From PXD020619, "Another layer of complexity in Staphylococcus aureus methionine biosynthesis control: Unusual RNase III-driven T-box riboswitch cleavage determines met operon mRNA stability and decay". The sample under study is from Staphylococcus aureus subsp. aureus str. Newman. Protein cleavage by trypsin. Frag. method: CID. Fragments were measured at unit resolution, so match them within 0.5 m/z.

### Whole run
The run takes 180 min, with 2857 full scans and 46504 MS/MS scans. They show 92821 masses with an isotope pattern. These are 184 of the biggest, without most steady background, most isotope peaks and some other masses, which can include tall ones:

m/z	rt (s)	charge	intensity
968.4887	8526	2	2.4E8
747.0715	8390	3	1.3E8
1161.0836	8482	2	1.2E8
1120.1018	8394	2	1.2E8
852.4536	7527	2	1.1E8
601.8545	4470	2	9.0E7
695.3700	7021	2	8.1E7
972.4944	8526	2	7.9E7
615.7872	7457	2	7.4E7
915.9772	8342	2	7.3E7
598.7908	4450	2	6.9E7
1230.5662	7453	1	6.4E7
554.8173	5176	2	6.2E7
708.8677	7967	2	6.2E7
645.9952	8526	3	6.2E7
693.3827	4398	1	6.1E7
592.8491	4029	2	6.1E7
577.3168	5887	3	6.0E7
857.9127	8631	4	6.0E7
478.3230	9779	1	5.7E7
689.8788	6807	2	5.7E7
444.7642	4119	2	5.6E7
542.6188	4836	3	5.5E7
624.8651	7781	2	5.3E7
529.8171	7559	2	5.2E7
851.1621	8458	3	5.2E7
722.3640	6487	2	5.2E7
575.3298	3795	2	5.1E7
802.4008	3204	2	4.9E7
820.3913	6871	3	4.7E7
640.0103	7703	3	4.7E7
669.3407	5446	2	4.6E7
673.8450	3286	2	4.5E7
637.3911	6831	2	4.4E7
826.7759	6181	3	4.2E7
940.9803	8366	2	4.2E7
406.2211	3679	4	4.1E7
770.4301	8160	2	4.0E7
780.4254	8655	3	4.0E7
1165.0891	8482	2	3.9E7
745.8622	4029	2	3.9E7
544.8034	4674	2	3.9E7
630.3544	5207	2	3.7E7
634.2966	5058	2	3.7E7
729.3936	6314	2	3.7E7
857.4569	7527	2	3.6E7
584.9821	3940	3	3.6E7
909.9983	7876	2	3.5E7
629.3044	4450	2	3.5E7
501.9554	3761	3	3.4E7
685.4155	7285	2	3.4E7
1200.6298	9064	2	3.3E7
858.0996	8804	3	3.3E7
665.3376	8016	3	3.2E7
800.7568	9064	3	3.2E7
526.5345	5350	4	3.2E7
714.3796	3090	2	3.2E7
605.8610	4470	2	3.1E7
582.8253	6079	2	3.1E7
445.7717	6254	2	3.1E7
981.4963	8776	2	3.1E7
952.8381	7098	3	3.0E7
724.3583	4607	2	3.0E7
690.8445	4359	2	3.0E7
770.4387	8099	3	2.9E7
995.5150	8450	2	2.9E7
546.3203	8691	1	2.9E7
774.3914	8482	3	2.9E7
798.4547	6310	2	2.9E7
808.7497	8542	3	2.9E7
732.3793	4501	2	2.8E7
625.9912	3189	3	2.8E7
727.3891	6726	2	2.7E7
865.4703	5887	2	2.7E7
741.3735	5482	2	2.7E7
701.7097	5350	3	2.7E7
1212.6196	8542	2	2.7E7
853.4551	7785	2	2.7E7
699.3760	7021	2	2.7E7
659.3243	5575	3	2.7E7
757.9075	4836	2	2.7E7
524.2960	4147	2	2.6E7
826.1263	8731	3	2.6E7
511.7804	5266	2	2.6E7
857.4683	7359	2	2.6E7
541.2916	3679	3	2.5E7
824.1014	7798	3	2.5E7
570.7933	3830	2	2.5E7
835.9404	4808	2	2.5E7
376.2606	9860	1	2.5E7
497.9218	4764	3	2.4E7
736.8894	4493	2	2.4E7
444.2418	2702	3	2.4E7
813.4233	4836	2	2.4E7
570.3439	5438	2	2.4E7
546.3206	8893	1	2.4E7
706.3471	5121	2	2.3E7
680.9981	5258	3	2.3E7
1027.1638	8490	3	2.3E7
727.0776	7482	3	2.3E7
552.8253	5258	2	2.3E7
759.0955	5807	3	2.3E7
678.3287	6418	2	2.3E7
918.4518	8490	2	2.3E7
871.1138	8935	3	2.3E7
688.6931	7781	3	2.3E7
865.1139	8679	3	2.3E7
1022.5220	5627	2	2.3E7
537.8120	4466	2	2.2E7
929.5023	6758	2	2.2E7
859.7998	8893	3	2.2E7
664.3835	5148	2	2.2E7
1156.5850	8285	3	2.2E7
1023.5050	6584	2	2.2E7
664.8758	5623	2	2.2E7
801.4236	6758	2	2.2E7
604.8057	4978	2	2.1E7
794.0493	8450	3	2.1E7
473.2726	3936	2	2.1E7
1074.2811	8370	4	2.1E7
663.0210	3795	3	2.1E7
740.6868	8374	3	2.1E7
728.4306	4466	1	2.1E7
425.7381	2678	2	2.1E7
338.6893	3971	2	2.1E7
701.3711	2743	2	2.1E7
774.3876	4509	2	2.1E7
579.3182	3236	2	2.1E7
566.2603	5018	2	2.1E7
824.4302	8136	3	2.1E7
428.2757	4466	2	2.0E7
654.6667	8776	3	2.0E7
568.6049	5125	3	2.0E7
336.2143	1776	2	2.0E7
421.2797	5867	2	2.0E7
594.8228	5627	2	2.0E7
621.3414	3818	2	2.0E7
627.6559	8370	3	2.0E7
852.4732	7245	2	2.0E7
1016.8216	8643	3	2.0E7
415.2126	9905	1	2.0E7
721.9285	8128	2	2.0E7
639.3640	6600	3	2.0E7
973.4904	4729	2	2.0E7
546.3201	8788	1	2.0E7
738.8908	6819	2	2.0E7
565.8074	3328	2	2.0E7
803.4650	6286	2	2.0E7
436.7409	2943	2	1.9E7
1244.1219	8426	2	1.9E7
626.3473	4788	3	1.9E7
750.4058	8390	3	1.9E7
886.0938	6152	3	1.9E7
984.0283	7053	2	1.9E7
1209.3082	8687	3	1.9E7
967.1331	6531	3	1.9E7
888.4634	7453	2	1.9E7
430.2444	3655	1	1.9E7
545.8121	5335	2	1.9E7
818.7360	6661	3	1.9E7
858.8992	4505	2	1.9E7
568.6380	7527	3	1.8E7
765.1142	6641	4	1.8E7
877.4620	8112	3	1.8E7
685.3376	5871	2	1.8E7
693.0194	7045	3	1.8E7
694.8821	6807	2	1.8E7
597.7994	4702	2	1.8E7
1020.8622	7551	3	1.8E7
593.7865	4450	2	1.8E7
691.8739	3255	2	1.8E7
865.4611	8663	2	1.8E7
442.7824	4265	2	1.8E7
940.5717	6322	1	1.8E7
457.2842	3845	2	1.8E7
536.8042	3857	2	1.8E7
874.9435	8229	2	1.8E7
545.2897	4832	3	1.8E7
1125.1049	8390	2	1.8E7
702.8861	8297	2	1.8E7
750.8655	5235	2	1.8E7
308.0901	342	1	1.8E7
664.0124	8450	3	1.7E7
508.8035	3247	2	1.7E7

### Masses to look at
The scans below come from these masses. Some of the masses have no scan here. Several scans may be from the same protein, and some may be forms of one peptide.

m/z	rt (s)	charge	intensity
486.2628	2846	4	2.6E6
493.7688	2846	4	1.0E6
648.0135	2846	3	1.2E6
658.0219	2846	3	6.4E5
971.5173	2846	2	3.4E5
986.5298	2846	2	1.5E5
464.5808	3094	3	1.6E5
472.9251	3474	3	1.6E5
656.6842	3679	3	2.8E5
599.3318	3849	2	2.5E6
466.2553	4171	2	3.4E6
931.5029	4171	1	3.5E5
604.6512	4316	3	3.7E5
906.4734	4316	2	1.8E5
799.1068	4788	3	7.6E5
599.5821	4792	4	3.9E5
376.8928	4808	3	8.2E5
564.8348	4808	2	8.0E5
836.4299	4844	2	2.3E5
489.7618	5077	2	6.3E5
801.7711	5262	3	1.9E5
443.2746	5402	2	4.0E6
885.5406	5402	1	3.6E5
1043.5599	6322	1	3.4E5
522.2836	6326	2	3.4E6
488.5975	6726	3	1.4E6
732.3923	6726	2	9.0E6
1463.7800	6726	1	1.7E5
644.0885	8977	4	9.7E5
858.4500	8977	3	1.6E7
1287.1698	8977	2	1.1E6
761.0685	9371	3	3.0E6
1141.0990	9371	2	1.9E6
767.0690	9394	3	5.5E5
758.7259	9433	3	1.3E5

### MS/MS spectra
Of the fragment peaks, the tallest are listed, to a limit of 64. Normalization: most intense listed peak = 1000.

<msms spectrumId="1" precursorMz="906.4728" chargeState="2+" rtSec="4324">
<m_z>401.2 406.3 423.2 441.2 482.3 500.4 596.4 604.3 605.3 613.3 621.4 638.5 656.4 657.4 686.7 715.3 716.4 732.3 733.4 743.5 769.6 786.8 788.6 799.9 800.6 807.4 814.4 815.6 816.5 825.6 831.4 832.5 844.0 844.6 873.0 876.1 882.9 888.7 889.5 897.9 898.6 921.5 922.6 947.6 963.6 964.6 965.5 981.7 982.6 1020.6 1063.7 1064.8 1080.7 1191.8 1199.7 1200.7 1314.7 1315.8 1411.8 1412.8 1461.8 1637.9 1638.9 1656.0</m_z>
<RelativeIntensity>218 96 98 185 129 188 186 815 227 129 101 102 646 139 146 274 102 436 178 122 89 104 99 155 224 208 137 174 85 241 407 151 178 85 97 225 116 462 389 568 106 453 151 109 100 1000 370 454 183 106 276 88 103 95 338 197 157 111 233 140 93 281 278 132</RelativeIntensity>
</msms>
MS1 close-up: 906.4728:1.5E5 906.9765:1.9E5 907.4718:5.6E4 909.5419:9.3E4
Possible peptides:
#1 [Delta:H(2)C(2)]-VGGSNYQVPVEVRPER (confidence 90%)
Source protein: Small ribosomal subunit protein uS7 (rpsG, A6QEJ8)
Marked peaks: 401.2 is y3, 656.4 is y5, 981.7 is y8, 1080.7 is y9, 686.7 is y11^2, 743.5 is y12^2, 786.8 is y13^2, 815.6 is y14^2, 844.0 is y15^2, 441.2 is b5, 604.3 is b6, 732.3 is b7, 831.4 is b8, 1411.8 is b13, 1637.9 is b15, 638.5 is y5-H2O, 963.6 is y8-H2O, 423.2 is b5-H2O, 715.3 is b7-NH3, 814.4 is b8-NH3, 897.9 is p-H2O^2, 605.3 is b6 M+1, 657.4 is y5 M+1, 716.4 is b7-NH3 M+1, 733.4 is b7 M+1, 832.5 is b8 M+1, 982.6 is y8 M+1, 1412.8 is b13 M+1, 1638.9 is b15 M+1

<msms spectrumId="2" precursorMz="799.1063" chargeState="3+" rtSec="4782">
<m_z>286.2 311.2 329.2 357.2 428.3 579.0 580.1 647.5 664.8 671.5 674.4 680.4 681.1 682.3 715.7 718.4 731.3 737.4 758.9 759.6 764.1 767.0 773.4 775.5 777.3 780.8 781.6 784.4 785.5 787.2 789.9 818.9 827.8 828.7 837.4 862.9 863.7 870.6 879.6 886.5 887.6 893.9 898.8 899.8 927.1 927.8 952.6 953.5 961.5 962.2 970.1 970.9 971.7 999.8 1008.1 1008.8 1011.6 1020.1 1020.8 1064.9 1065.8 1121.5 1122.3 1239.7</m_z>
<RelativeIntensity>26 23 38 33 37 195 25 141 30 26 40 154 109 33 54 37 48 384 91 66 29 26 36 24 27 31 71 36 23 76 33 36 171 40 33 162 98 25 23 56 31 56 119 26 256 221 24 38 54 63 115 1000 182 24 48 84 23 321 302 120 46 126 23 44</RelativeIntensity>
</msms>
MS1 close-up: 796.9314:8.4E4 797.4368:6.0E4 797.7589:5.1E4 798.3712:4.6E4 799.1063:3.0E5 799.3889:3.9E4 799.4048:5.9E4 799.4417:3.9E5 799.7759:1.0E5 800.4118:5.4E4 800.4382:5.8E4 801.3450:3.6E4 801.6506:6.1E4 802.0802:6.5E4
Possible peptides:
#1 ADGLVSGAAHSTGDTVR[Label:13C(6)15N(4)]PALQIIK[Label:13C(6)15N(2)] (confidence 99%)
Source protein: Phosphate acetyltransferase (pta, P65862)
Marked peaks: 579.0 is y10^2, 664.8 is y12^2, 715.7 is y13^2, 758.9 is y14^2, 827.8 is y15^2, 862.9 is y16^2, 898.8 is y17^2, 927.1 is y18^2, 970.9 is y19^2, 647.5 is y19^3, 1020.1 is y20^2, 680.4 is y20^3, 737.4 is y22^3, 357.2 is b4, 1239.7 is b14, 1008.1 is b21^2, 1064.9 is b22^2, 1121.5 is b23^2

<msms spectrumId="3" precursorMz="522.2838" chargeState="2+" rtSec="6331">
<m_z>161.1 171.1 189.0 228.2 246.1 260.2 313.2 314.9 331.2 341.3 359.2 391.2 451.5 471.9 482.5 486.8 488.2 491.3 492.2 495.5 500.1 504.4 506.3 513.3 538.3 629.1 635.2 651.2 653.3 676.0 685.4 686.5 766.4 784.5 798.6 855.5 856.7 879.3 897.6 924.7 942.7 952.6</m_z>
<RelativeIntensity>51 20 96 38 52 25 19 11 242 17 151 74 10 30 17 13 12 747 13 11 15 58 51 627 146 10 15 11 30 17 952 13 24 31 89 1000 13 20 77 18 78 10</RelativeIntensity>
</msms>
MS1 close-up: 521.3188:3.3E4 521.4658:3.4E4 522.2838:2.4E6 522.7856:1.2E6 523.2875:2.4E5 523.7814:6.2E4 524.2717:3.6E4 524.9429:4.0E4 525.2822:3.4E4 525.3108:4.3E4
Possible peptides:
#1 TSGIFFMIK (confidence 99%)
Source protein: Phosphate acetyltransferase (pta, P65862)
Marked peaks: 260.2 is y2, 391.2 is y3, 538.3 is y4, 685.4 is y5, 798.6 is y6, 855.5 is y7, 942.7 is y8, 471.9 is y8^2, 189.0 is b2, 246.1 is b3, 359.2 is b4, 506.3 is b5, 653.3 is b6, 784.5 is b7, 897.6 is b8, 171.1 is b2-H2O, 228.2 is b3-H2O, 766.4 is b7-H2O, 161.1 is a2, 331.2 is a4, 513.3 is p-H2O^2, 686.5 is y5 M+1, 856.7 is y7 M+1

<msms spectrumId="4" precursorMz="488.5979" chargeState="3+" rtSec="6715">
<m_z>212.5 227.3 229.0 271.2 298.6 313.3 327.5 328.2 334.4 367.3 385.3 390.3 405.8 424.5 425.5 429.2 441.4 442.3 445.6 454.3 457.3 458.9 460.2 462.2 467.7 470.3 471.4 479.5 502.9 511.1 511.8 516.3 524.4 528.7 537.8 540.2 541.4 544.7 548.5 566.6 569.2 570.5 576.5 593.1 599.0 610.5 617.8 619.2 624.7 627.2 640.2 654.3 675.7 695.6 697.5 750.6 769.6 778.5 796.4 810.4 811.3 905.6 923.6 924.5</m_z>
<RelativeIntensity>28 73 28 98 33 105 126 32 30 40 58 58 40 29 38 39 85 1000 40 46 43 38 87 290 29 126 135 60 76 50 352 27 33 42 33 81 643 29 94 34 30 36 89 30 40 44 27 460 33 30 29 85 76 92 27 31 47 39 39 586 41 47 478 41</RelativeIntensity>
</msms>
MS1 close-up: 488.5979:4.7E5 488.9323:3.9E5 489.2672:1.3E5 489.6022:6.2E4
Possible peptides:
#1 ILYSAFDLVEQR[Label:13C(6)15N(4)] (confidence 99%)
Source protein: Small ribosomal subunit protein uS7 (rpsG, A6QEJ8)
Marked peaks: 313.3 is y2, 442.3 is y3, 541.4 is y4, 271.2 is y4^2, 654.3 is y5, 769.6 is y6, 385.3 is y6^2, 458.9 is y7^2, 619.2 is y10^2, 227.3 is b2, 390.3 is b3, 548.5 is b5, 695.6 is b6, 810.4 is b7, 405.8 is b7^2, 923.6 is b8, 462.2 is b8^2, 511.8 is b9^2, 576.5 is b10^2, 524.4 is y4-NH3, 905.6 is b8-H2O, 811.3 is b7 M+1, 924.5 is b8 M+1

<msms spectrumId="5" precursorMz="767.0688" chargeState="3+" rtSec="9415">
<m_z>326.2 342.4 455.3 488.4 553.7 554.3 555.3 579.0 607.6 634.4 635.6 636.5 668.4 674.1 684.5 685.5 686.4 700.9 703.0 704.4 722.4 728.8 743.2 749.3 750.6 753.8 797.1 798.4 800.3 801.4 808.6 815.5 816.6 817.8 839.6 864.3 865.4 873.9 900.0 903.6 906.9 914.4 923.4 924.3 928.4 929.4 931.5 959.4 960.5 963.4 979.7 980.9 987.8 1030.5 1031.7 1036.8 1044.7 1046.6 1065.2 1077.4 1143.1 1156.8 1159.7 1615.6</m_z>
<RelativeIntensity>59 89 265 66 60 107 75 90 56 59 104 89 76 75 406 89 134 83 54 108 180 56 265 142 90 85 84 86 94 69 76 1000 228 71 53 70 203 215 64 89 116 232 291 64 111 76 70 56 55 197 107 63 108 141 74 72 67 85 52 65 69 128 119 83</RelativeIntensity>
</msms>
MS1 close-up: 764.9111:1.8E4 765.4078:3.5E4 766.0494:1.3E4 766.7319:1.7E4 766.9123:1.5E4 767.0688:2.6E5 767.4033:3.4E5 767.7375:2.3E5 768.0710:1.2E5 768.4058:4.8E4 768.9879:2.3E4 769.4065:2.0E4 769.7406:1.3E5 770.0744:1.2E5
Possible peptides:
#1 [Delta:H(2)C(2)]-DALEVFEEAINNIMPVLEVK (confidence 80%)
Source protein: Small ribosomal subunit protein uS7 (rpsG, A6QEJ8), if the peptide is right
Marked peaks: 488.4 is y4, 684.5 is y6, 815.5 is y7, 1156.8 is y10, 579.0 is y10^2, 635.6 is y11^2, 800.3 is y14^2, 873.9 is y15^2, 923.4 is y16^2, 987.8 is y17^2, 326.2 is b3, 455.3 is b4, 554.3 is b5, 959.4 is b8, 1030.5 is b9, 686.4 is b12^2, 743.2 is b13^2, 808.6 is b14^2, 906.9 is b16^2, 963.4 is b17^2, 1077.4 is b19^2, 931.5 is a8, 685.5 is y6 M+1, 816.6 is y7 M+1, 1031.7 is b9 M+1

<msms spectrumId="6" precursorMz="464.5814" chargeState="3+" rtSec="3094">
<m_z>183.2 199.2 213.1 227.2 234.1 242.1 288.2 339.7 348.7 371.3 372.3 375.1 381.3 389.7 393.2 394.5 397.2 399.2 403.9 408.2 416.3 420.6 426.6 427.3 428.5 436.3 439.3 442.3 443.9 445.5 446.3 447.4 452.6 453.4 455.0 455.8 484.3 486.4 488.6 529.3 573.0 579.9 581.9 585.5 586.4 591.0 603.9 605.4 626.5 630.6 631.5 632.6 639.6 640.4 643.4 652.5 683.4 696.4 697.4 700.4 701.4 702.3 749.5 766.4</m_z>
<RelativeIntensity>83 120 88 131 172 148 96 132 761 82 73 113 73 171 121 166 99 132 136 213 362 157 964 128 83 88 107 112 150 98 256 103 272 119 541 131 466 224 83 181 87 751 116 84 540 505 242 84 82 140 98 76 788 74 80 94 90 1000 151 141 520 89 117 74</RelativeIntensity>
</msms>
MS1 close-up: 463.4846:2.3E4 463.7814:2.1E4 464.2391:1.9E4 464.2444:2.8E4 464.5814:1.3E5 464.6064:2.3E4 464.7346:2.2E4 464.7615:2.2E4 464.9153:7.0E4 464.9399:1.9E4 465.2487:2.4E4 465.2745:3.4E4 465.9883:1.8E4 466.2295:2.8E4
Possible peptides:
#1 RDVLPDPIHN[Deamidated]SK (confidence 90%)
Source protein: Small ribosomal subunit protein uS7 (rpsG, A6QEJ8)
Marked peaks: 234.1 is y2, 486.4 is y4, 455.0 is y8^2, 371.3 is b3, 484.3 is b4, 579.9 is b10^2, 416.3 is b11^3, 348.7 is y6^2 or b6^2, 397.2 is b7^2 or y7-H2O^2, 696.4 is y6 or b6

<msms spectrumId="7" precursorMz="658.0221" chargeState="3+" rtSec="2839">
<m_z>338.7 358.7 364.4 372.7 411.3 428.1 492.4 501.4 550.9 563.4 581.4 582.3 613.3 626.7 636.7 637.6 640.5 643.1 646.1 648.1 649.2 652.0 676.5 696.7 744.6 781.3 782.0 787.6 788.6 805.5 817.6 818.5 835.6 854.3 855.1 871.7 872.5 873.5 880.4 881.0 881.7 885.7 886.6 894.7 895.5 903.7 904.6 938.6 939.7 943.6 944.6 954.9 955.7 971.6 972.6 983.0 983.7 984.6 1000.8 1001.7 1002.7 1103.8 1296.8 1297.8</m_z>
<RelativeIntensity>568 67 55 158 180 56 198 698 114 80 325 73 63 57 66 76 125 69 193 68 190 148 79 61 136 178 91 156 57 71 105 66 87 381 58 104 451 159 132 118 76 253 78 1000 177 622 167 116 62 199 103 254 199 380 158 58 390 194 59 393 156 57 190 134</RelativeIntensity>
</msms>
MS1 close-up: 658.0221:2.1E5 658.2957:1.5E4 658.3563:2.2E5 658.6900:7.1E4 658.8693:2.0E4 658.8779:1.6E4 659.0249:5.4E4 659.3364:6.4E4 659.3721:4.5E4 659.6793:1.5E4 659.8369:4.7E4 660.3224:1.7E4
Possible peptides:
#1 R[Label:13C(6)15N(4)]VGGSNYQVPVEVR[Label:13C(6)15N(4)]PER[Label:13C(6)15N(4)] (confidence 99%)
Source protein: Small ribosomal subunit protein uS7 (rpsG, A6QEJ8)
Marked peaks: 411.3 is y3, 676.5 is y5, 338.7 is y5^2, 805.5 is y6, 904.6 is y7, 1001.7 is y8, 501.4 is y8^2, 696.7 is y11^2, 854.3 is y15^2, 903.7 is y16^2, 581.4 is b6, 872.5 is b8, 971.6 is b9, 1296.8 is b12, 649.2 is b12^2, 894.7 is b16^2, 787.6 is y6-H2O, 492.4 is y8-H2O^2, 563.4 is b6-H2O, 885.7 is b16-H2O^2, 550.9 is y9^2 or y14^3, 744.6 is b7 or y12-H2O^2, 582.3 is b6 M+1, 788.6 is y6-H2O M+1, 873.5 is b8 M+1, 972.6 is b9 M+1, 1002.7 is y8 M+1, 1297.8 is b12 M+1

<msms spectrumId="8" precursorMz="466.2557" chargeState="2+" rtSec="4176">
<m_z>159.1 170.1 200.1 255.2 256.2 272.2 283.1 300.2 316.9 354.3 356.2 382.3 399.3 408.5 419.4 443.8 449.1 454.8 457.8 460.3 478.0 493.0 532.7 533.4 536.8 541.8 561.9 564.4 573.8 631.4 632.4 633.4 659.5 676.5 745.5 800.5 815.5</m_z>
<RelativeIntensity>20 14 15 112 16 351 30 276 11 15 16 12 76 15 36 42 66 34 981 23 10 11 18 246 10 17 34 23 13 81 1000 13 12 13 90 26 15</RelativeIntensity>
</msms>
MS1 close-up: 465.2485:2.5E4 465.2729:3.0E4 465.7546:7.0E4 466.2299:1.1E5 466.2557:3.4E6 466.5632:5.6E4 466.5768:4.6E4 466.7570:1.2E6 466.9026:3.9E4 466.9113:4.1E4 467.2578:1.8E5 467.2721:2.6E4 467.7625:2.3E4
Possible peptides:
#1 WLVNYAR[Label:13C(6)15N(4)] (confidence 99%)
Source protein: Small ribosomal subunit protein uS7 (rpsG, A6QEJ8)
Marked peaks: 419.4 is y3, 533.4 is y4, 632.4 is y5, 745.5 is y6, 300.2 is b2, 399.3 is b3, 272.2 is a2, 633.4 is y5 M+1

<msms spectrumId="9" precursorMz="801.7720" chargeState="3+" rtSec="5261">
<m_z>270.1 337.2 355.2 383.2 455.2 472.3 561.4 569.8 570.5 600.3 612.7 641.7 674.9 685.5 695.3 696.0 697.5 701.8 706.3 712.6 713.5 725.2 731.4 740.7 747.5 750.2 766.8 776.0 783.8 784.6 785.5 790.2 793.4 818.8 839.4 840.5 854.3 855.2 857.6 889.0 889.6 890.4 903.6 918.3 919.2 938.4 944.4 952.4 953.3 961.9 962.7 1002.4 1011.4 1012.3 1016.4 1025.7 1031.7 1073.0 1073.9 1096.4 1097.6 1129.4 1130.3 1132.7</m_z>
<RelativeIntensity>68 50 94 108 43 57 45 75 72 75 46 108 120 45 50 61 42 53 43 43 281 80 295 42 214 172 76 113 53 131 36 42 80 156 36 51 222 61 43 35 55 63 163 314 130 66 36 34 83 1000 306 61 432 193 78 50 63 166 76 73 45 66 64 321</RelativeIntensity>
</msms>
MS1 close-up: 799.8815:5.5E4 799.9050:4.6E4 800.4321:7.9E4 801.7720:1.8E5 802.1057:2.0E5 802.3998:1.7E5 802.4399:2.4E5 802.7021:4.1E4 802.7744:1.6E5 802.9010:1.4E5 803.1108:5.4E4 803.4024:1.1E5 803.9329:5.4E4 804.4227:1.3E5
Possible peptides:
#1 [Delta:H(2)C(2)]-ADGLVSGAAHSTGDTVRPALQIIK (confidence 85%)
Source protein: Phosphate acetyltransferase (pta, P65862)
Marked peaks: 685.5 is y6, 750.2 is y14^2, 818.8 is y15^2, 854.3 is y16^2, 889.6 is y17^2, 918.3 is y18^2, 961.9 is y19^2, 641.7 is y19^3, 1011.4 is y20^2, 731.4 is y22^3, 270.1 is b3, 383.2 is b4, 1073.0 is b22^2, 355.2 is y3-H2O or a4

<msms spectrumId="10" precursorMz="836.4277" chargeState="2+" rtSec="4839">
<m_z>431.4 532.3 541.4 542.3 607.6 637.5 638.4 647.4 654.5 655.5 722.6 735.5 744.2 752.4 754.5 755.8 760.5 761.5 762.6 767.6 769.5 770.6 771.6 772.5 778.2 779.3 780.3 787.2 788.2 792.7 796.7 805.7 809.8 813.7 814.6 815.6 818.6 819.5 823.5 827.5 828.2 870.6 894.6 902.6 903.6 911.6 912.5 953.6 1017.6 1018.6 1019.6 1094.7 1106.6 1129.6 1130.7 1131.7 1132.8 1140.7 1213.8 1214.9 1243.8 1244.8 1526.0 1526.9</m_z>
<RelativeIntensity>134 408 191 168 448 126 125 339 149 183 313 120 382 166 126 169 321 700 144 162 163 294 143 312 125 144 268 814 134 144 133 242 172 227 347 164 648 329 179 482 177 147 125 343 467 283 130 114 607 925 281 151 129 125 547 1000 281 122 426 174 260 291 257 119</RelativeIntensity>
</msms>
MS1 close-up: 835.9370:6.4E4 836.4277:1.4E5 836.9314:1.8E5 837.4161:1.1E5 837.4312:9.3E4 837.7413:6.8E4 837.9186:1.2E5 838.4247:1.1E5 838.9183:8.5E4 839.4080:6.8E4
Possible peptides:
#1 LANEILDAANN[Deamidated]TGGAVK (confidence 90%)
Source protein: Small ribosomal subunit protein uS7 (rpsG, A6QEJ8)
Marked peaks: 431.4 is y5, 532.3 is y6, 647.4 is y7, 761.5 is y8, 903.6 is y10, 1018.6 is y11, 1131.7 is y12, 1244.8 is y13, 780.3 is y16^2, 541.4 is b5, 654.5 is b6, 769.5 is b7, 911.6 is b9, 1140.7 is b11, 1526.0 is b16, 637.5 is b6-NH3, 752.4 is b7-NH3, 823.5 is b8-NH3, 894.6 is b9-NH3, 827.5 is p-H2O^2, 762.6 is y8 M+1, 912.5 is b9 M+1, 1019.6 is y11 M+1, 1132.8 is y12 M+1, 1526.9 is b16 M+1

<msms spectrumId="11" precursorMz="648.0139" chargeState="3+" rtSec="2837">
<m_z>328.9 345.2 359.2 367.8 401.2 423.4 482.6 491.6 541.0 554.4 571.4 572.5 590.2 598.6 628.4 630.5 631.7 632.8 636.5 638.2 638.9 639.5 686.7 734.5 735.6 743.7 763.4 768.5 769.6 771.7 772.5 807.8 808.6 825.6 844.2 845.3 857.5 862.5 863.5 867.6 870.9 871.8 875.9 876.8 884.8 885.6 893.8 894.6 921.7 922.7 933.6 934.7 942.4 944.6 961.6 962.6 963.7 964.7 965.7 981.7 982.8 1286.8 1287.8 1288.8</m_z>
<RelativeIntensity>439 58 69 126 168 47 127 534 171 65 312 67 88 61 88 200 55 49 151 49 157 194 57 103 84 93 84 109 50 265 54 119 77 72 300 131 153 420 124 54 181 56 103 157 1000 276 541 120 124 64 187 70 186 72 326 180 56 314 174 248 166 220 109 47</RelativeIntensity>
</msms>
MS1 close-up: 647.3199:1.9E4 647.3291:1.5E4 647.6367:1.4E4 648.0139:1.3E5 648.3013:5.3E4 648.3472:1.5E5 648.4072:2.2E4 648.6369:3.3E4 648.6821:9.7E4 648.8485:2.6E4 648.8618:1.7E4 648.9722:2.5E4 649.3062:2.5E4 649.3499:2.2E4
Compared with scan 1, the neutral mass is about 130.09 Da heavier. The peaks in common include scan 1's y3, y8, y11^2, y12^2 and y15^2. Shifted by that mass: scan 1's b5 to 571.4 (b6 here), b6 to 734.5 (b7 here), b7 to 862.5 (b8 here), b8 to 961.6 (b9 here).
Possible peptides:
#1 RVGGSNYQVPVEVRPER (confidence 99%)
Source protein: Small ribosomal subunit protein uS7 (rpsG, A6QEJ8)
Marked peaks: 401.2 is y3, 328.9 is y5^2, 981.7 is y8, 491.6 is y8^2, 541.0 is y9^2, 686.7 is y11^2, 743.7 is y12^2, 844.2 is y15^2, 893.8 is y16^2, 571.4 is b6, 734.5 is b7, 367.8 is b7^2, 862.5 is b8, 961.6 is b9, 1286.8 is b12, 771.7 is b14^2, 639.5 is y5-NH3, 768.5 is y6-NH3, 867.6 is y7-NH3, 964.7 is y8-NH3, 482.6 is y8-H2O^2, 554.4 is b6-NH3, 944.6 is b9-NH3, 590.2 is b16^3 or y16-H2O^3, 884.8 is b16^2 or y7, 572.5 is b6 M+1, 769.6 is y6-NH3 M+1, 863.5 is b8 M+1, 962.6 is b9 M+1, 965.7 is y8-NH3 M+1, 982.8 is y8 M+1, 1287.8 is b12 M+1

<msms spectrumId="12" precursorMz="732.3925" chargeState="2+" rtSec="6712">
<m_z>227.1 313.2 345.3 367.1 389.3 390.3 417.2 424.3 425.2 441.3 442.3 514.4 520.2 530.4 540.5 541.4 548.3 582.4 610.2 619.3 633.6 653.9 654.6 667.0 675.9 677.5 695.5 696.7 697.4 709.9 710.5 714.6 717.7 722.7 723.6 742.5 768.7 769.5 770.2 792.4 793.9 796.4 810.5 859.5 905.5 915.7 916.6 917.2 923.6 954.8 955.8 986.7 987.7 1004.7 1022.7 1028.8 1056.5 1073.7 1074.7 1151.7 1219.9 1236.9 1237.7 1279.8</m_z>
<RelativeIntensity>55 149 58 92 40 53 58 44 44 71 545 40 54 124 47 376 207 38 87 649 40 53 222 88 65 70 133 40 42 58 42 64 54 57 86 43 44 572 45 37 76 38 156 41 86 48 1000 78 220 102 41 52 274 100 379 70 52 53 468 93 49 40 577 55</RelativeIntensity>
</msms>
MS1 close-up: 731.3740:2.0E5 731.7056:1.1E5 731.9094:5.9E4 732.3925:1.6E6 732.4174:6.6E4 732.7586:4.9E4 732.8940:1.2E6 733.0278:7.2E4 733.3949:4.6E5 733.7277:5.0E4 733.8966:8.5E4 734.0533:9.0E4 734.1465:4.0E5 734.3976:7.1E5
Same neutral mass as scan 4, at another charge and at about the same time. Recurring here: that scan's b7, b8, y2, y3, y4, y5, y6 and y10^2.
Possible peptides:
#1 ILYSAFDLVEQR[Label:13C(6)15N(4)] (confidence 99%)
Source protein: Small ribosomal subunit protein uS7 (rpsG, A6QEJ8)
Marked peaks: 313.2 is y2, 442.3 is y3, 541.4 is y4, 654.6 is y5, 769.5 is y6, 916.6 is y7, 987.7 is y8, 1074.7 is y9, 1237.7 is y10, 619.3 is y10^2, 675.9 is y11^2, 227.1 is b2, 390.3 is b3, 548.3 is b5, 695.5 is b6, 810.5 is b7, 923.6 is b8, 1022.7 is b9, 1151.7 is b10, 1279.8 is b11, 424.3 is y3-H2O, 425.2 is y3-NH3, 1056.5 is y9-H2O, 667.0 is y11-H2O^2, 530.4 is b5-H2O, 677.5 is b6-H2O, 792.4 is b7-H2O, 905.5 is b8-H2O, 1004.7 is b9-H2O, 723.6 is p-H2O^2, 696.7 is b6 M+1

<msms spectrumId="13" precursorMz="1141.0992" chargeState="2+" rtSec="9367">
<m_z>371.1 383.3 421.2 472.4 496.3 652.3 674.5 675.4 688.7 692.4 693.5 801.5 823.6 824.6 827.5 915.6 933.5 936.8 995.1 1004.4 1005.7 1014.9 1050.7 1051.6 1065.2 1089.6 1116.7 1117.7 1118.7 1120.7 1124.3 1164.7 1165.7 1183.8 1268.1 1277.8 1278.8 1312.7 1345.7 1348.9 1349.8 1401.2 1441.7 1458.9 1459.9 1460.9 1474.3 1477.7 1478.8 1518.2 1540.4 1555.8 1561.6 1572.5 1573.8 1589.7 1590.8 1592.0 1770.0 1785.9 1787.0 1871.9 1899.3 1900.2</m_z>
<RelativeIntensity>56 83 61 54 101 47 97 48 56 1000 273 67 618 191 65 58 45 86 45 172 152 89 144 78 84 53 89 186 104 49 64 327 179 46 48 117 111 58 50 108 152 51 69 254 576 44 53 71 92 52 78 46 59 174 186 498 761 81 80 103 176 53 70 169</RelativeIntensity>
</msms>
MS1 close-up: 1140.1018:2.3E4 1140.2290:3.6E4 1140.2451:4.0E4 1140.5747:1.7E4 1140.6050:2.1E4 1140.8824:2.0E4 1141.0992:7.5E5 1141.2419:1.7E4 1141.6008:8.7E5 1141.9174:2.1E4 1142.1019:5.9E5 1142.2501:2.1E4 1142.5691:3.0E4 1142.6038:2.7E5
Possible peptides:
#1 DALEVFEEAINNIMPVLEVK[Label:13C(6)15N(2)] (confidence 99%)
Source protein: Small ribosomal subunit protein uS7 (rpsG, A6QEJ8)
Marked peaks: 383.3 is y3, 496.3 is y4, 692.4 is y6, 823.6 is y7, 936.8 is y8, 1050.7 is y9, 1164.7 is y10, 1277.8 is y11, 1348.9 is y12, 1477.7 is y13, 933.5 is b8, 1004.4 is b9, 1117.7 is b10, 1345.7 is b12, 1458.9 is b13, 1589.7 is b14, 1785.9 is b16, 674.5 is y6-H2O, 1459.9 is y13-H2O, 915.6 is b8-H2O, 1441.7 is b13-NH3, 1089.6 is a10, 693.5 is y6 M+1, 824.6 is y7 M+1, 1051.6 is y9 M+1, 1118.7 is b10 M+1, 1165.7 is y10 M+1, 1278.8 is y11 M+1

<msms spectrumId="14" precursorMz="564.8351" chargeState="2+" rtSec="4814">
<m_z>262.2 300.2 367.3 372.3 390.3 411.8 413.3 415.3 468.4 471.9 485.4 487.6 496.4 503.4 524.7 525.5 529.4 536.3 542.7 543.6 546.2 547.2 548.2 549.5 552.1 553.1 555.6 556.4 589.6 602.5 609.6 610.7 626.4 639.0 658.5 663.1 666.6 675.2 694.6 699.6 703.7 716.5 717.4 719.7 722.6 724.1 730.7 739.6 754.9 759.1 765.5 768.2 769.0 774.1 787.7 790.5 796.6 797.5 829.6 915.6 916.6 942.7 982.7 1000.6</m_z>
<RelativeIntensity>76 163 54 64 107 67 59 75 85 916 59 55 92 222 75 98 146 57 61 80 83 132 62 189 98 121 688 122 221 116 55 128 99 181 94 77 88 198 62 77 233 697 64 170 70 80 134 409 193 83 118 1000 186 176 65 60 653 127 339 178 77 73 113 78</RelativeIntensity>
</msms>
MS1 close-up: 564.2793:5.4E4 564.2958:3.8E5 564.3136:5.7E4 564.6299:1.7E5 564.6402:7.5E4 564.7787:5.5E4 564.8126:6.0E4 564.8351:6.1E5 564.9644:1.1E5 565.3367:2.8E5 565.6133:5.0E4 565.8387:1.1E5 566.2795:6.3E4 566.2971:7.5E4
Possible peptides:
#1 ADLLNVLKDK (confidence 99%)
Source protein: Phosphate acetyltransferase (pta, P65862)
Marked peaks: 262.2 is y2, 390.3 is y3, 503.4 is y4, 602.5 is y5, 716.5 is y6, 829.6 is y7, 415.3 is y7^2, 942.7 is y8, 471.9 is y8^2, 529.4 is y9^2, 300.2 is b3, 413.3 is b4, 626.4 is b6, 739.6 is b7, 982.7 is b9, 372.3 is y3-H2O, 485.4 is y4-H2O, 699.6 is y6-NH3, 722.6 is b7-NH3, 555.6 is p-H2O^2, 717.4 is y6 M+1

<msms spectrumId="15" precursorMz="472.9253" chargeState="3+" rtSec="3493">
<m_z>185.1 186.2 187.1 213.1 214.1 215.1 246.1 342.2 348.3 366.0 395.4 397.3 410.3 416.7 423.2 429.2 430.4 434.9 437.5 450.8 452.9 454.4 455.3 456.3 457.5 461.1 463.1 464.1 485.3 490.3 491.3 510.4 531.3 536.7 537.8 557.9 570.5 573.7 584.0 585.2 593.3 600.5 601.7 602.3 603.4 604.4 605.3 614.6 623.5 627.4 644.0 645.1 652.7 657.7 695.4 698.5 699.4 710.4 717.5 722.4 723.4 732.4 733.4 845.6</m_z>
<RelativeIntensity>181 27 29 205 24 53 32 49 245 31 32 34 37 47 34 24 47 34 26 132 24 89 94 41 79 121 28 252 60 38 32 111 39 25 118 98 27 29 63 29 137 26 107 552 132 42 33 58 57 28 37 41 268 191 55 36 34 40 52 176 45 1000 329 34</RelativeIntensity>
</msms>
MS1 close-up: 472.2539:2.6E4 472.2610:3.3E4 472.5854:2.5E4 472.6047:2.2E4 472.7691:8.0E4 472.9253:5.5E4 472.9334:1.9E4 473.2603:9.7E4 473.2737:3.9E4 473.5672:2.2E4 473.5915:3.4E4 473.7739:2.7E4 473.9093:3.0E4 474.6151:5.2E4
Possible peptides: no reliable match

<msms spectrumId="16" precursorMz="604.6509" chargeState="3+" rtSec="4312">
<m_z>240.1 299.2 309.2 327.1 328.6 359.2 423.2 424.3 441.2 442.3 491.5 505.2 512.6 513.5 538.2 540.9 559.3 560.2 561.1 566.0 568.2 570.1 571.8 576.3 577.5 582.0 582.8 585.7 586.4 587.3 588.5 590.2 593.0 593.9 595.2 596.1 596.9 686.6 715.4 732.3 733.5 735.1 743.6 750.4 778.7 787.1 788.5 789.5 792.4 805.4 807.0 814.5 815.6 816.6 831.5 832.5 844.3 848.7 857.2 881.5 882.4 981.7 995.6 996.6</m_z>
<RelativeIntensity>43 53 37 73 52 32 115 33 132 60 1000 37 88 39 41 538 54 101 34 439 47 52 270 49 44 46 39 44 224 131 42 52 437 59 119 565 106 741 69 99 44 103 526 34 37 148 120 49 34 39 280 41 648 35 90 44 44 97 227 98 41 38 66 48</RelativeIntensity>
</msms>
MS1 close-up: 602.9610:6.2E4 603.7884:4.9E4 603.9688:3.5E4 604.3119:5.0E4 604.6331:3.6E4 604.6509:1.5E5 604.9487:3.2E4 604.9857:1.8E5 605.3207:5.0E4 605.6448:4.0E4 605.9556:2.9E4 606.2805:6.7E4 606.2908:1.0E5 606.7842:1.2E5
Same neutral mass as scan 1, in a different charge state and at about the same time. The peaks in common include scan 1's b5, b7, b8, y8, y11^2, y12^2, y13^2 and y14^2.
Possible peptides:
#1 [Delta:H(2)C(2)]-VGGSNYQVPVEVRPER (confidence 85%)
Source protein: Small ribosomal subunit protein uS7 (rpsG, A6QEJ8)
Marked peaks: 981.7 is y8, 491.5 is y8^2, 540.9 is y9^2, 686.6 is y11^2, 743.6 is y12^2, 787.1 is y13^2, 815.6 is y14^2, 240.1 is b3, 327.1 is b4, 441.2 is b5, 732.3 is b7, 831.5 is b8, 596.1 is y10-H2O^2, 309.2 is b4-H2O, 423.2 is b5-H2O, 715.4 is b7-NH3, 832.5 is b8 M+1

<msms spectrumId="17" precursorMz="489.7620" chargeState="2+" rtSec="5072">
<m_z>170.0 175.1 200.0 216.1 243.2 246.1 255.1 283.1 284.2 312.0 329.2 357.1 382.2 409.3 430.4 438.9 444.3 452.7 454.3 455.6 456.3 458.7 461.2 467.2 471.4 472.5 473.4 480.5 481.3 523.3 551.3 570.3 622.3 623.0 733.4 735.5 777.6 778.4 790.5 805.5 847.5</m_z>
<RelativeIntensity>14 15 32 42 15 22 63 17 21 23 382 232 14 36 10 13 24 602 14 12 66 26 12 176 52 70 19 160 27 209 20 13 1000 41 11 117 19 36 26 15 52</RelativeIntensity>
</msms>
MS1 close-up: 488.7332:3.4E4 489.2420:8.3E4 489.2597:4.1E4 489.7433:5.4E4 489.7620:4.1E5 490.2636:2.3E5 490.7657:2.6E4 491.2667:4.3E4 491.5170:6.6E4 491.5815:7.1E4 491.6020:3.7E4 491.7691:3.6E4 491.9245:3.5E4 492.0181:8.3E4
Possible peptides:
#1 [Carbamidomethyl]-WLVNYAR (confidence 90%)
Source protein: Small ribosomal subunit protein uS7 (rpsG, A6QEJ8)
Marked peaks: 246.1 is y2, 409.3 is y3, 523.3 is y4, 622.3 is y5, 735.5 is y6, 357.1 is b2, 456.3 is b3, 216.1 is a1, 329.2 is a2, 480.5 is p-H2O^2

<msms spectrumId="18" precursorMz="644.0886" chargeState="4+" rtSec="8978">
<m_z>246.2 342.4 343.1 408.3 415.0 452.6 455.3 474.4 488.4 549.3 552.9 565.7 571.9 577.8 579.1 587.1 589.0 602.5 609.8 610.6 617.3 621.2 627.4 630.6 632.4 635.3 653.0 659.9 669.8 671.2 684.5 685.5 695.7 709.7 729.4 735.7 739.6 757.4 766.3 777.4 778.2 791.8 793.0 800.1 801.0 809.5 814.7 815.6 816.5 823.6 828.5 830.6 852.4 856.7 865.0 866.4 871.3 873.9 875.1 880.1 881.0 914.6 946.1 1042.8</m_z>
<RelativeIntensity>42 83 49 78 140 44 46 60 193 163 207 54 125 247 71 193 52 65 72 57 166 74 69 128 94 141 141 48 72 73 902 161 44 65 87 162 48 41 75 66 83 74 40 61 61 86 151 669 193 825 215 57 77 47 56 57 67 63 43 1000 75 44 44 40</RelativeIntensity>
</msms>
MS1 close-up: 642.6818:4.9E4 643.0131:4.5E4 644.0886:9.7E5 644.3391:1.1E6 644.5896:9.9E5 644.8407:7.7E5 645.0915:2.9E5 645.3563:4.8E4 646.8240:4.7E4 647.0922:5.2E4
Possible peptides:
#1 SGRDALEVFEEAINNIMPVLEVK (confidence 99%)
Source protein: Small ribosomal subunit protein uS7 (rpsG, A6QEJ8)
Marked peaks: 246.2 is y2, 488.4 is y4, 684.5 is y6, 815.6 is y7, 408.3 is y7^2, 635.3 is y11^2, 671.2 is y12^2, 735.7 is y13^2, 800.1 is y14^2, 729.4 is b7, 828.5 is b8, 415.0 is b8^2, 552.9 is b10^2, 617.3 is b11^2, 653.0 is b12^2, 823.6 is b15^2, 880.1 is b16^2, 814.7 is b15-H2O^2, 685.5 is y6 M+1, 816.5 is y7 M+1

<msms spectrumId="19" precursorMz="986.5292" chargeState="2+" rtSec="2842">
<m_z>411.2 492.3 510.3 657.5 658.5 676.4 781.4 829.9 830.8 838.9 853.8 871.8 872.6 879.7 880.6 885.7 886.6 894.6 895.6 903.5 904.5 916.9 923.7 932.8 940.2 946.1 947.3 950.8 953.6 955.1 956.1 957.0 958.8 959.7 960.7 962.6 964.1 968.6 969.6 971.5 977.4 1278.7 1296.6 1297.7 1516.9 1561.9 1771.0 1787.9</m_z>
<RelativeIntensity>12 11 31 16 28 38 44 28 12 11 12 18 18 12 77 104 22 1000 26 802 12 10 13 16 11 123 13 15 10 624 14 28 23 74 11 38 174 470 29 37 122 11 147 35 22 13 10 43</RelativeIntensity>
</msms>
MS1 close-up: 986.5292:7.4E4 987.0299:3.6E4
The same neutral mass as scan 7, at another charge and at about the same time. Shared peaks include that scan's b9, b12, y3, y5 and y16^2.
Possible peptides:
#1 R[Label:13C(6)15N(4)]VGGSNYQVPVEVR[Label:13C(6)15N(4)]PER[Label:13C(6)15N(4)] (confidence 99%)
Source protein: Small ribosomal subunit protein uS7 (rpsG, A6QEJ8)
Marked peaks: 411.2 is y3, 676.4 is y5, 903.5 is y16^2, 971.5 is b9, 1296.6 is b12, 1561.9 is b14, 781.4 is b14^2, 829.9 is b15^2, 658.5 is y5-H2O, 885.7 is b16-H2O^2, 894.6 is b16^2 or y16-H2O^2, 977.4 is p-H2O^2, 1297.7 is b12 M+1

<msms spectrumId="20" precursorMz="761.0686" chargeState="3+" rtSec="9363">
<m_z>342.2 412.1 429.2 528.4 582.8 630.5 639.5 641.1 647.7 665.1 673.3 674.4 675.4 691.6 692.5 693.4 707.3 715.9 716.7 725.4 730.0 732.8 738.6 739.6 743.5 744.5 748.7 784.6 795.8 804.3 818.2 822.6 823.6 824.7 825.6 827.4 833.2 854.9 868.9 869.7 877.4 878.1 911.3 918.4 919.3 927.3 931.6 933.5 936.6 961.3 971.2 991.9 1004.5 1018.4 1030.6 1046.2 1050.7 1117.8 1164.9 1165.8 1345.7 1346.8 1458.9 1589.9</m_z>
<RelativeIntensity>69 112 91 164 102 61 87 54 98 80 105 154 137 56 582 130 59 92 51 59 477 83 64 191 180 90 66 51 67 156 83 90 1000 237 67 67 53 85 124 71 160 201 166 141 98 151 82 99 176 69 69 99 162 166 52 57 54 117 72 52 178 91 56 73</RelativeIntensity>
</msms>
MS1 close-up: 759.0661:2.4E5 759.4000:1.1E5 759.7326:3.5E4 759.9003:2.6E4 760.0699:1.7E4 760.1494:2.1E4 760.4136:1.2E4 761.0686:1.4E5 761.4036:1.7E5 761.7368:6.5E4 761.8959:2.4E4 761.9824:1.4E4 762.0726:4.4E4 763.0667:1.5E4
The same neutral mass as scan 13, in a different charge state and at about the same time. Recurring here: scan 13's b9, b12, b13, y6, y7, y8, y9 and y10.
Possible peptides:
#1 DALEVFEEAINNIMPVLEVK[Label:13C(6)15N(2)] (confidence 99%)
Source protein: Small ribosomal subunit protein uS7 (rpsG, A6QEJ8)
Marked peaks: 692.5 is y6, 823.6 is y7, 936.6 is y8, 1050.7 is y9, 1164.9 is y10, 582.8 is y10^2, 639.5 is y11^2, 739.6 is y13^2, 804.3 is y14^2, 877.4 is y15^2, 927.3 is y16^2, 991.9 is y17^2, 429.2 is b4, 528.4 is b5, 933.5 is b8, 1004.5 is b9, 1345.7 is b12, 673.3 is b12^2, 1458.9 is b13, 730.0 is b13^2, 630.5 is y11-H2O^2, 693.4 is y6 M+1, 824.7 is y7 M+1, 1165.8 is y10 M+1, 1346.8 is b12 M+1

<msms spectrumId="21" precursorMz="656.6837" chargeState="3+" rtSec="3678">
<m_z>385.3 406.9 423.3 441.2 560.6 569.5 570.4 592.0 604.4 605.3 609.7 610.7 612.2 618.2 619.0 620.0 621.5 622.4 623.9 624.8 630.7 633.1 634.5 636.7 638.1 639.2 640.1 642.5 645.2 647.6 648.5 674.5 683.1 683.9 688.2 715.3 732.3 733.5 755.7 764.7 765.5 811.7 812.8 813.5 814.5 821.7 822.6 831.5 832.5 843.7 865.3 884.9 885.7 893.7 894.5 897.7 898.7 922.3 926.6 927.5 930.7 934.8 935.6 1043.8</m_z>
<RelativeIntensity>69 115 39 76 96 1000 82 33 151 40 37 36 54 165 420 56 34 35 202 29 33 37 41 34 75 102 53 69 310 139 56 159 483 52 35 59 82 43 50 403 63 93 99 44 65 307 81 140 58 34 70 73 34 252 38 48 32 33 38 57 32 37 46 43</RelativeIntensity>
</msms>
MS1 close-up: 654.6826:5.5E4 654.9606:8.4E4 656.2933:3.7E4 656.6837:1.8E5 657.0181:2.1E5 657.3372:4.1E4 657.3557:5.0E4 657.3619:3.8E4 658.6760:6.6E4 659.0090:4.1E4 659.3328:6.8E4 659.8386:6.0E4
Compared with scan 1, the neutral mass is about 156.10 Da heavier. Recurring here: scan 1's b5, b6, b7 and b8. Moved by the same mass, divided by the ion's charge: that scan's y11^2 to 764.7 (y12^2 here), y12^2 to 821.7 (y13^2 here), y14^2 to 893.7 (y15^2 here).
Possible peptides:
#1 [Delta:H(2)C(2)]-VGGSNYQVPVEVRPERR (confidence 85%)
Source protein: Small ribosomal subunit protein uS7 (rpsG, A6QEJ8)
Marked peaks: 406.9 is y6^2, 569.5 is y9^2, 619.0 is y10^2, 683.1 is y11^2, 764.7 is y12^2, 821.7 is y13^2, 893.7 is y15^2, 441.2 is b5, 604.4 is b6, 732.3 is b7, 831.5 is b8, 560.6 is y9-H2O^2, 423.3 is b5-H2O, 605.3 is b6 M+1, 733.5 is b7 M+1, 832.5 is b8 M+1

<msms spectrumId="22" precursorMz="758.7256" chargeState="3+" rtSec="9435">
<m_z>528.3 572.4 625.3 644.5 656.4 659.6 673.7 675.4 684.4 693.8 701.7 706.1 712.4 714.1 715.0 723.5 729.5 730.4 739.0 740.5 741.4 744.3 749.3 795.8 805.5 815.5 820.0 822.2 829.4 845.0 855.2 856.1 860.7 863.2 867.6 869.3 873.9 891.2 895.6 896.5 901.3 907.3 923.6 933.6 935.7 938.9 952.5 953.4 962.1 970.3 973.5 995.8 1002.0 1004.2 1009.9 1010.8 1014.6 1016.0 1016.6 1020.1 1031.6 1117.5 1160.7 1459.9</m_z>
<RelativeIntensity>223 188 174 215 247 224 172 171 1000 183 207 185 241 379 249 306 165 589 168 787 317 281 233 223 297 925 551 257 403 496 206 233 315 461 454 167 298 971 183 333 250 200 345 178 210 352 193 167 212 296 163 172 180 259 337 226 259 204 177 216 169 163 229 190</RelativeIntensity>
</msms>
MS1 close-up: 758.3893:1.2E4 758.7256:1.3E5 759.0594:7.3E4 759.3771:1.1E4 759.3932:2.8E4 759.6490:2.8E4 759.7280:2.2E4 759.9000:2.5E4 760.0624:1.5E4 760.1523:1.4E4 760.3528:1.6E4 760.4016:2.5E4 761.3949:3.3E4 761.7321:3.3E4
Compared with scan 20, the neutral mass is about 7.03 Da lighter. Shared peaks include that scan's b5, b8, b12^2 and b13^2. Shifted by that mass, divided by the ion's charge: that scan's y15^2 to 873.9, y16^2 to 923.6.
Possible peptides:
#1 DALEVFEEAIN[Deamidated]NIMPVLEVK (confidence 55%)
#2 DALEVFEEAINN[Deamidated]IMPVLEVK (confidence 35%)
Too few site-determining ions to place the modification firmly.
Source protein: Small ribosomal subunit protein uS7 (rpsG, A6QEJ8)
Marked peaks under the best match: 684.4 is y6, 815.5 is y7, 873.9 is y15^2, 923.6 is y16^2, 528.3 is b5, 675.4 is b6, 933.6 is b8, 1117.5 is b10, 673.7 is b12^2, 1459.9 is b13, 730.4 is b13^2, 795.8 is b14^2

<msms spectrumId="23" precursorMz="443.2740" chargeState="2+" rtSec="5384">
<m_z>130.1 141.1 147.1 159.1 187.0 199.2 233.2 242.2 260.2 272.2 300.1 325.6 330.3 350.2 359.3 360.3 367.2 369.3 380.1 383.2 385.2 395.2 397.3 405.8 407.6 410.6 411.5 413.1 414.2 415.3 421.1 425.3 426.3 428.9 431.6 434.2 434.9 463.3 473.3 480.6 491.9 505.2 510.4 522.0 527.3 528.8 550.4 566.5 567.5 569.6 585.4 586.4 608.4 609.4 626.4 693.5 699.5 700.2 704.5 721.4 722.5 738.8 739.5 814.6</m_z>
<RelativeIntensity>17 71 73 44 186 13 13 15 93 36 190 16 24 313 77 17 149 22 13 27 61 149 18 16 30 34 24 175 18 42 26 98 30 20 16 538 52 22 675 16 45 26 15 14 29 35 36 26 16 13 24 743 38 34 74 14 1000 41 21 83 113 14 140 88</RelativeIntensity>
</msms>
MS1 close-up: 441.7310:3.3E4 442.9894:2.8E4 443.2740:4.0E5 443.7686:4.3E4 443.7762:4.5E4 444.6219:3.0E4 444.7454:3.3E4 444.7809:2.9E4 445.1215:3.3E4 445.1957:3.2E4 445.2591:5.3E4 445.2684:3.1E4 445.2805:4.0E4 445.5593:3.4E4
Relative to scan 14, the neutral mass is about 243.12 Da lighter. Recurring here: that scan's b3, b6 and b7. Moved by the same mass: that scan's y3 to 147.1 (y1 here), y4 to 260.2 (y2 here), y5 to 359.3 (y3 here), y6 to 473.3 (y4 here), y7 to 586.4 (y5 here).
Possible peptides:
#1 ADLLNVLK (confidence 99%)
Source protein: Phosphate acetyltransferase (pta, P65862)
Marked peaks: 147.1 is y1, 260.2 is y2, 359.3 is y3, 473.3 is y4, 586.4 is y5, 699.5 is y6, 350.2 is y6^2, 814.6 is y7, 187.0 is b2, 300.1 is b3, 527.3 is b5, 626.4 is b6, 739.5 is b7, 395.2 is b4-H2O, 608.4 is b6-H2O, 721.4 is b7-H2O, 722.5 is b7-NH3, 159.1 is a2, 272.2 is a3, 434.2 is p-H2O^2, 360.3 is y3 M+1

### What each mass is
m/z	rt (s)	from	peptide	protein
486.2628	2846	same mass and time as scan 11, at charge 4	RVGGSNYQVPVEVRPER	rpsG
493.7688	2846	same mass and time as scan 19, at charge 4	R[Label:13C(6)15N(4)]VGGSNYQVPVEVR[Label:13C(6)15N(4)]PER[Label:13C(6)15N(4)]	rpsG
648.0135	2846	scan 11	RVGGSNYQVPVEVRPER	rpsG
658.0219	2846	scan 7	R[Label:13C(6)15N(4)]VGGSNYQVPVEVR[Label:13C(6)15N(4)]PER[Label:13C(6)15N(4)]	rpsG
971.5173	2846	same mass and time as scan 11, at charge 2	RVGGSNYQVPVEVRPER	rpsG
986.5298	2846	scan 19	R[Label:13C(6)15N(4)]VGGSNYQVPVEVR[Label:13C(6)15N(4)]PER[Label:13C(6)15N(4)]	rpsG
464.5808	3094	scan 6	RDVLPDPIHN[Deamidated]SK	rpsG
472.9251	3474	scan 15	not assigned	-
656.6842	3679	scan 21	[Delta:H(2)C(2)]-VGGSNYQVPVEVRPERR	rpsG
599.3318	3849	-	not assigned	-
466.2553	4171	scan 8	WLVNYAR[Label:13C(6)15N(4)]	rpsG
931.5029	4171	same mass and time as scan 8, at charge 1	WLVNYAR[Label:13C(6)15N(4)]	rpsG
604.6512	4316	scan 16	[Delta:H(2)C(2)]-VGGSNYQVPVEVRPER	rpsG
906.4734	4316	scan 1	[Delta:H(2)C(2)]-VGGSNYQVPVEVRPER	rpsG
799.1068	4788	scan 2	ADGLVSGAAHSTGDTVR[Label:13C(6)15N(4)]PALQIIK[Label:13C(6)15N(2)]	pta
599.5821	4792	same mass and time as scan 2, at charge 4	ADGLVSGAAHSTGDTVR[Label:13C(6)15N(4)]PALQIIK[Label:13C(6)15N(2)]	pta
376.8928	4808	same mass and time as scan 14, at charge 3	ADLLNVLKDK	pta
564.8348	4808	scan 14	ADLLNVLKDK	pta
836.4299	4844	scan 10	LANEILDAANN[Deamidated]TGGAVK	rpsG
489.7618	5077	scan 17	[Carbamidomethyl]-WLVNYAR	rpsG
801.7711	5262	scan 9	[Delta:H(2)C(2)]-ADGLVSGAAHSTGDTVRPALQIIK	pta
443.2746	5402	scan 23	ADLLNVLK	pta
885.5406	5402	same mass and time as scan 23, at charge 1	ADLLNVLK	pta
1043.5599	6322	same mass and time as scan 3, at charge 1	TSGIFFMIK	pta
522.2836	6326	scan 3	TSGIFFMIK	pta
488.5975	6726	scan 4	ILYSAFDLVEQR[Label:13C(6)15N(4)]	rpsG
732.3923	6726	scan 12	ILYSAFDLVEQR[Label:13C(6)15N(4)]	rpsG
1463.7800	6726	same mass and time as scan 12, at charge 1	ILYSAFDLVEQR[Label:13C(6)15N(4)]	rpsG
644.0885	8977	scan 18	SGRDALEVFEEAINNIMPVLEVK	rpsG
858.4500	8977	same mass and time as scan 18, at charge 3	SGRDALEVFEEAINNIMPVLEVK	rpsG
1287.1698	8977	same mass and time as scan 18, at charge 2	SGRDALEVFEEAINNIMPVLEVK	rpsG
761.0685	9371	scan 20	DALEVFEEAINNIMPVLEVK[Label:13C(6)15N(2)]	rpsG
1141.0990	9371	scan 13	DALEVFEEAINNIMPVLEVK[Label:13C(6)15N(2)]	rpsG
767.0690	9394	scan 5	[Delta:H(2)C(2)]-DALEVFEEAINNIMPVLEVK (uncertain)	rpsG, if the peptide is right
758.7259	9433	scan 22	DALEVFEEAIN[Deamidated]NIMPVLEVK (site uncertain)	rpsG

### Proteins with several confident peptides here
- Scans 1, 4, 6, 7, 8, 10, 11, 12, 13, 16, 17, 18, 19, 20, 21 and 22: 9 peptides of Small ribosomal subunit protein uS7 (rpsG, A6QEJ8). These scans cover residues 10-21, 42-76, 79-96, 103-109 and 120-136 of its 156 residues. Scan 5 may belong here too.
- Scans 2, 3, 9, 14 and 23: 4 peptides of Phosphate acetyltransferase (pta, P65862). These scans cover residues 2-11, 118-141 and 149-157 of its 328 residues.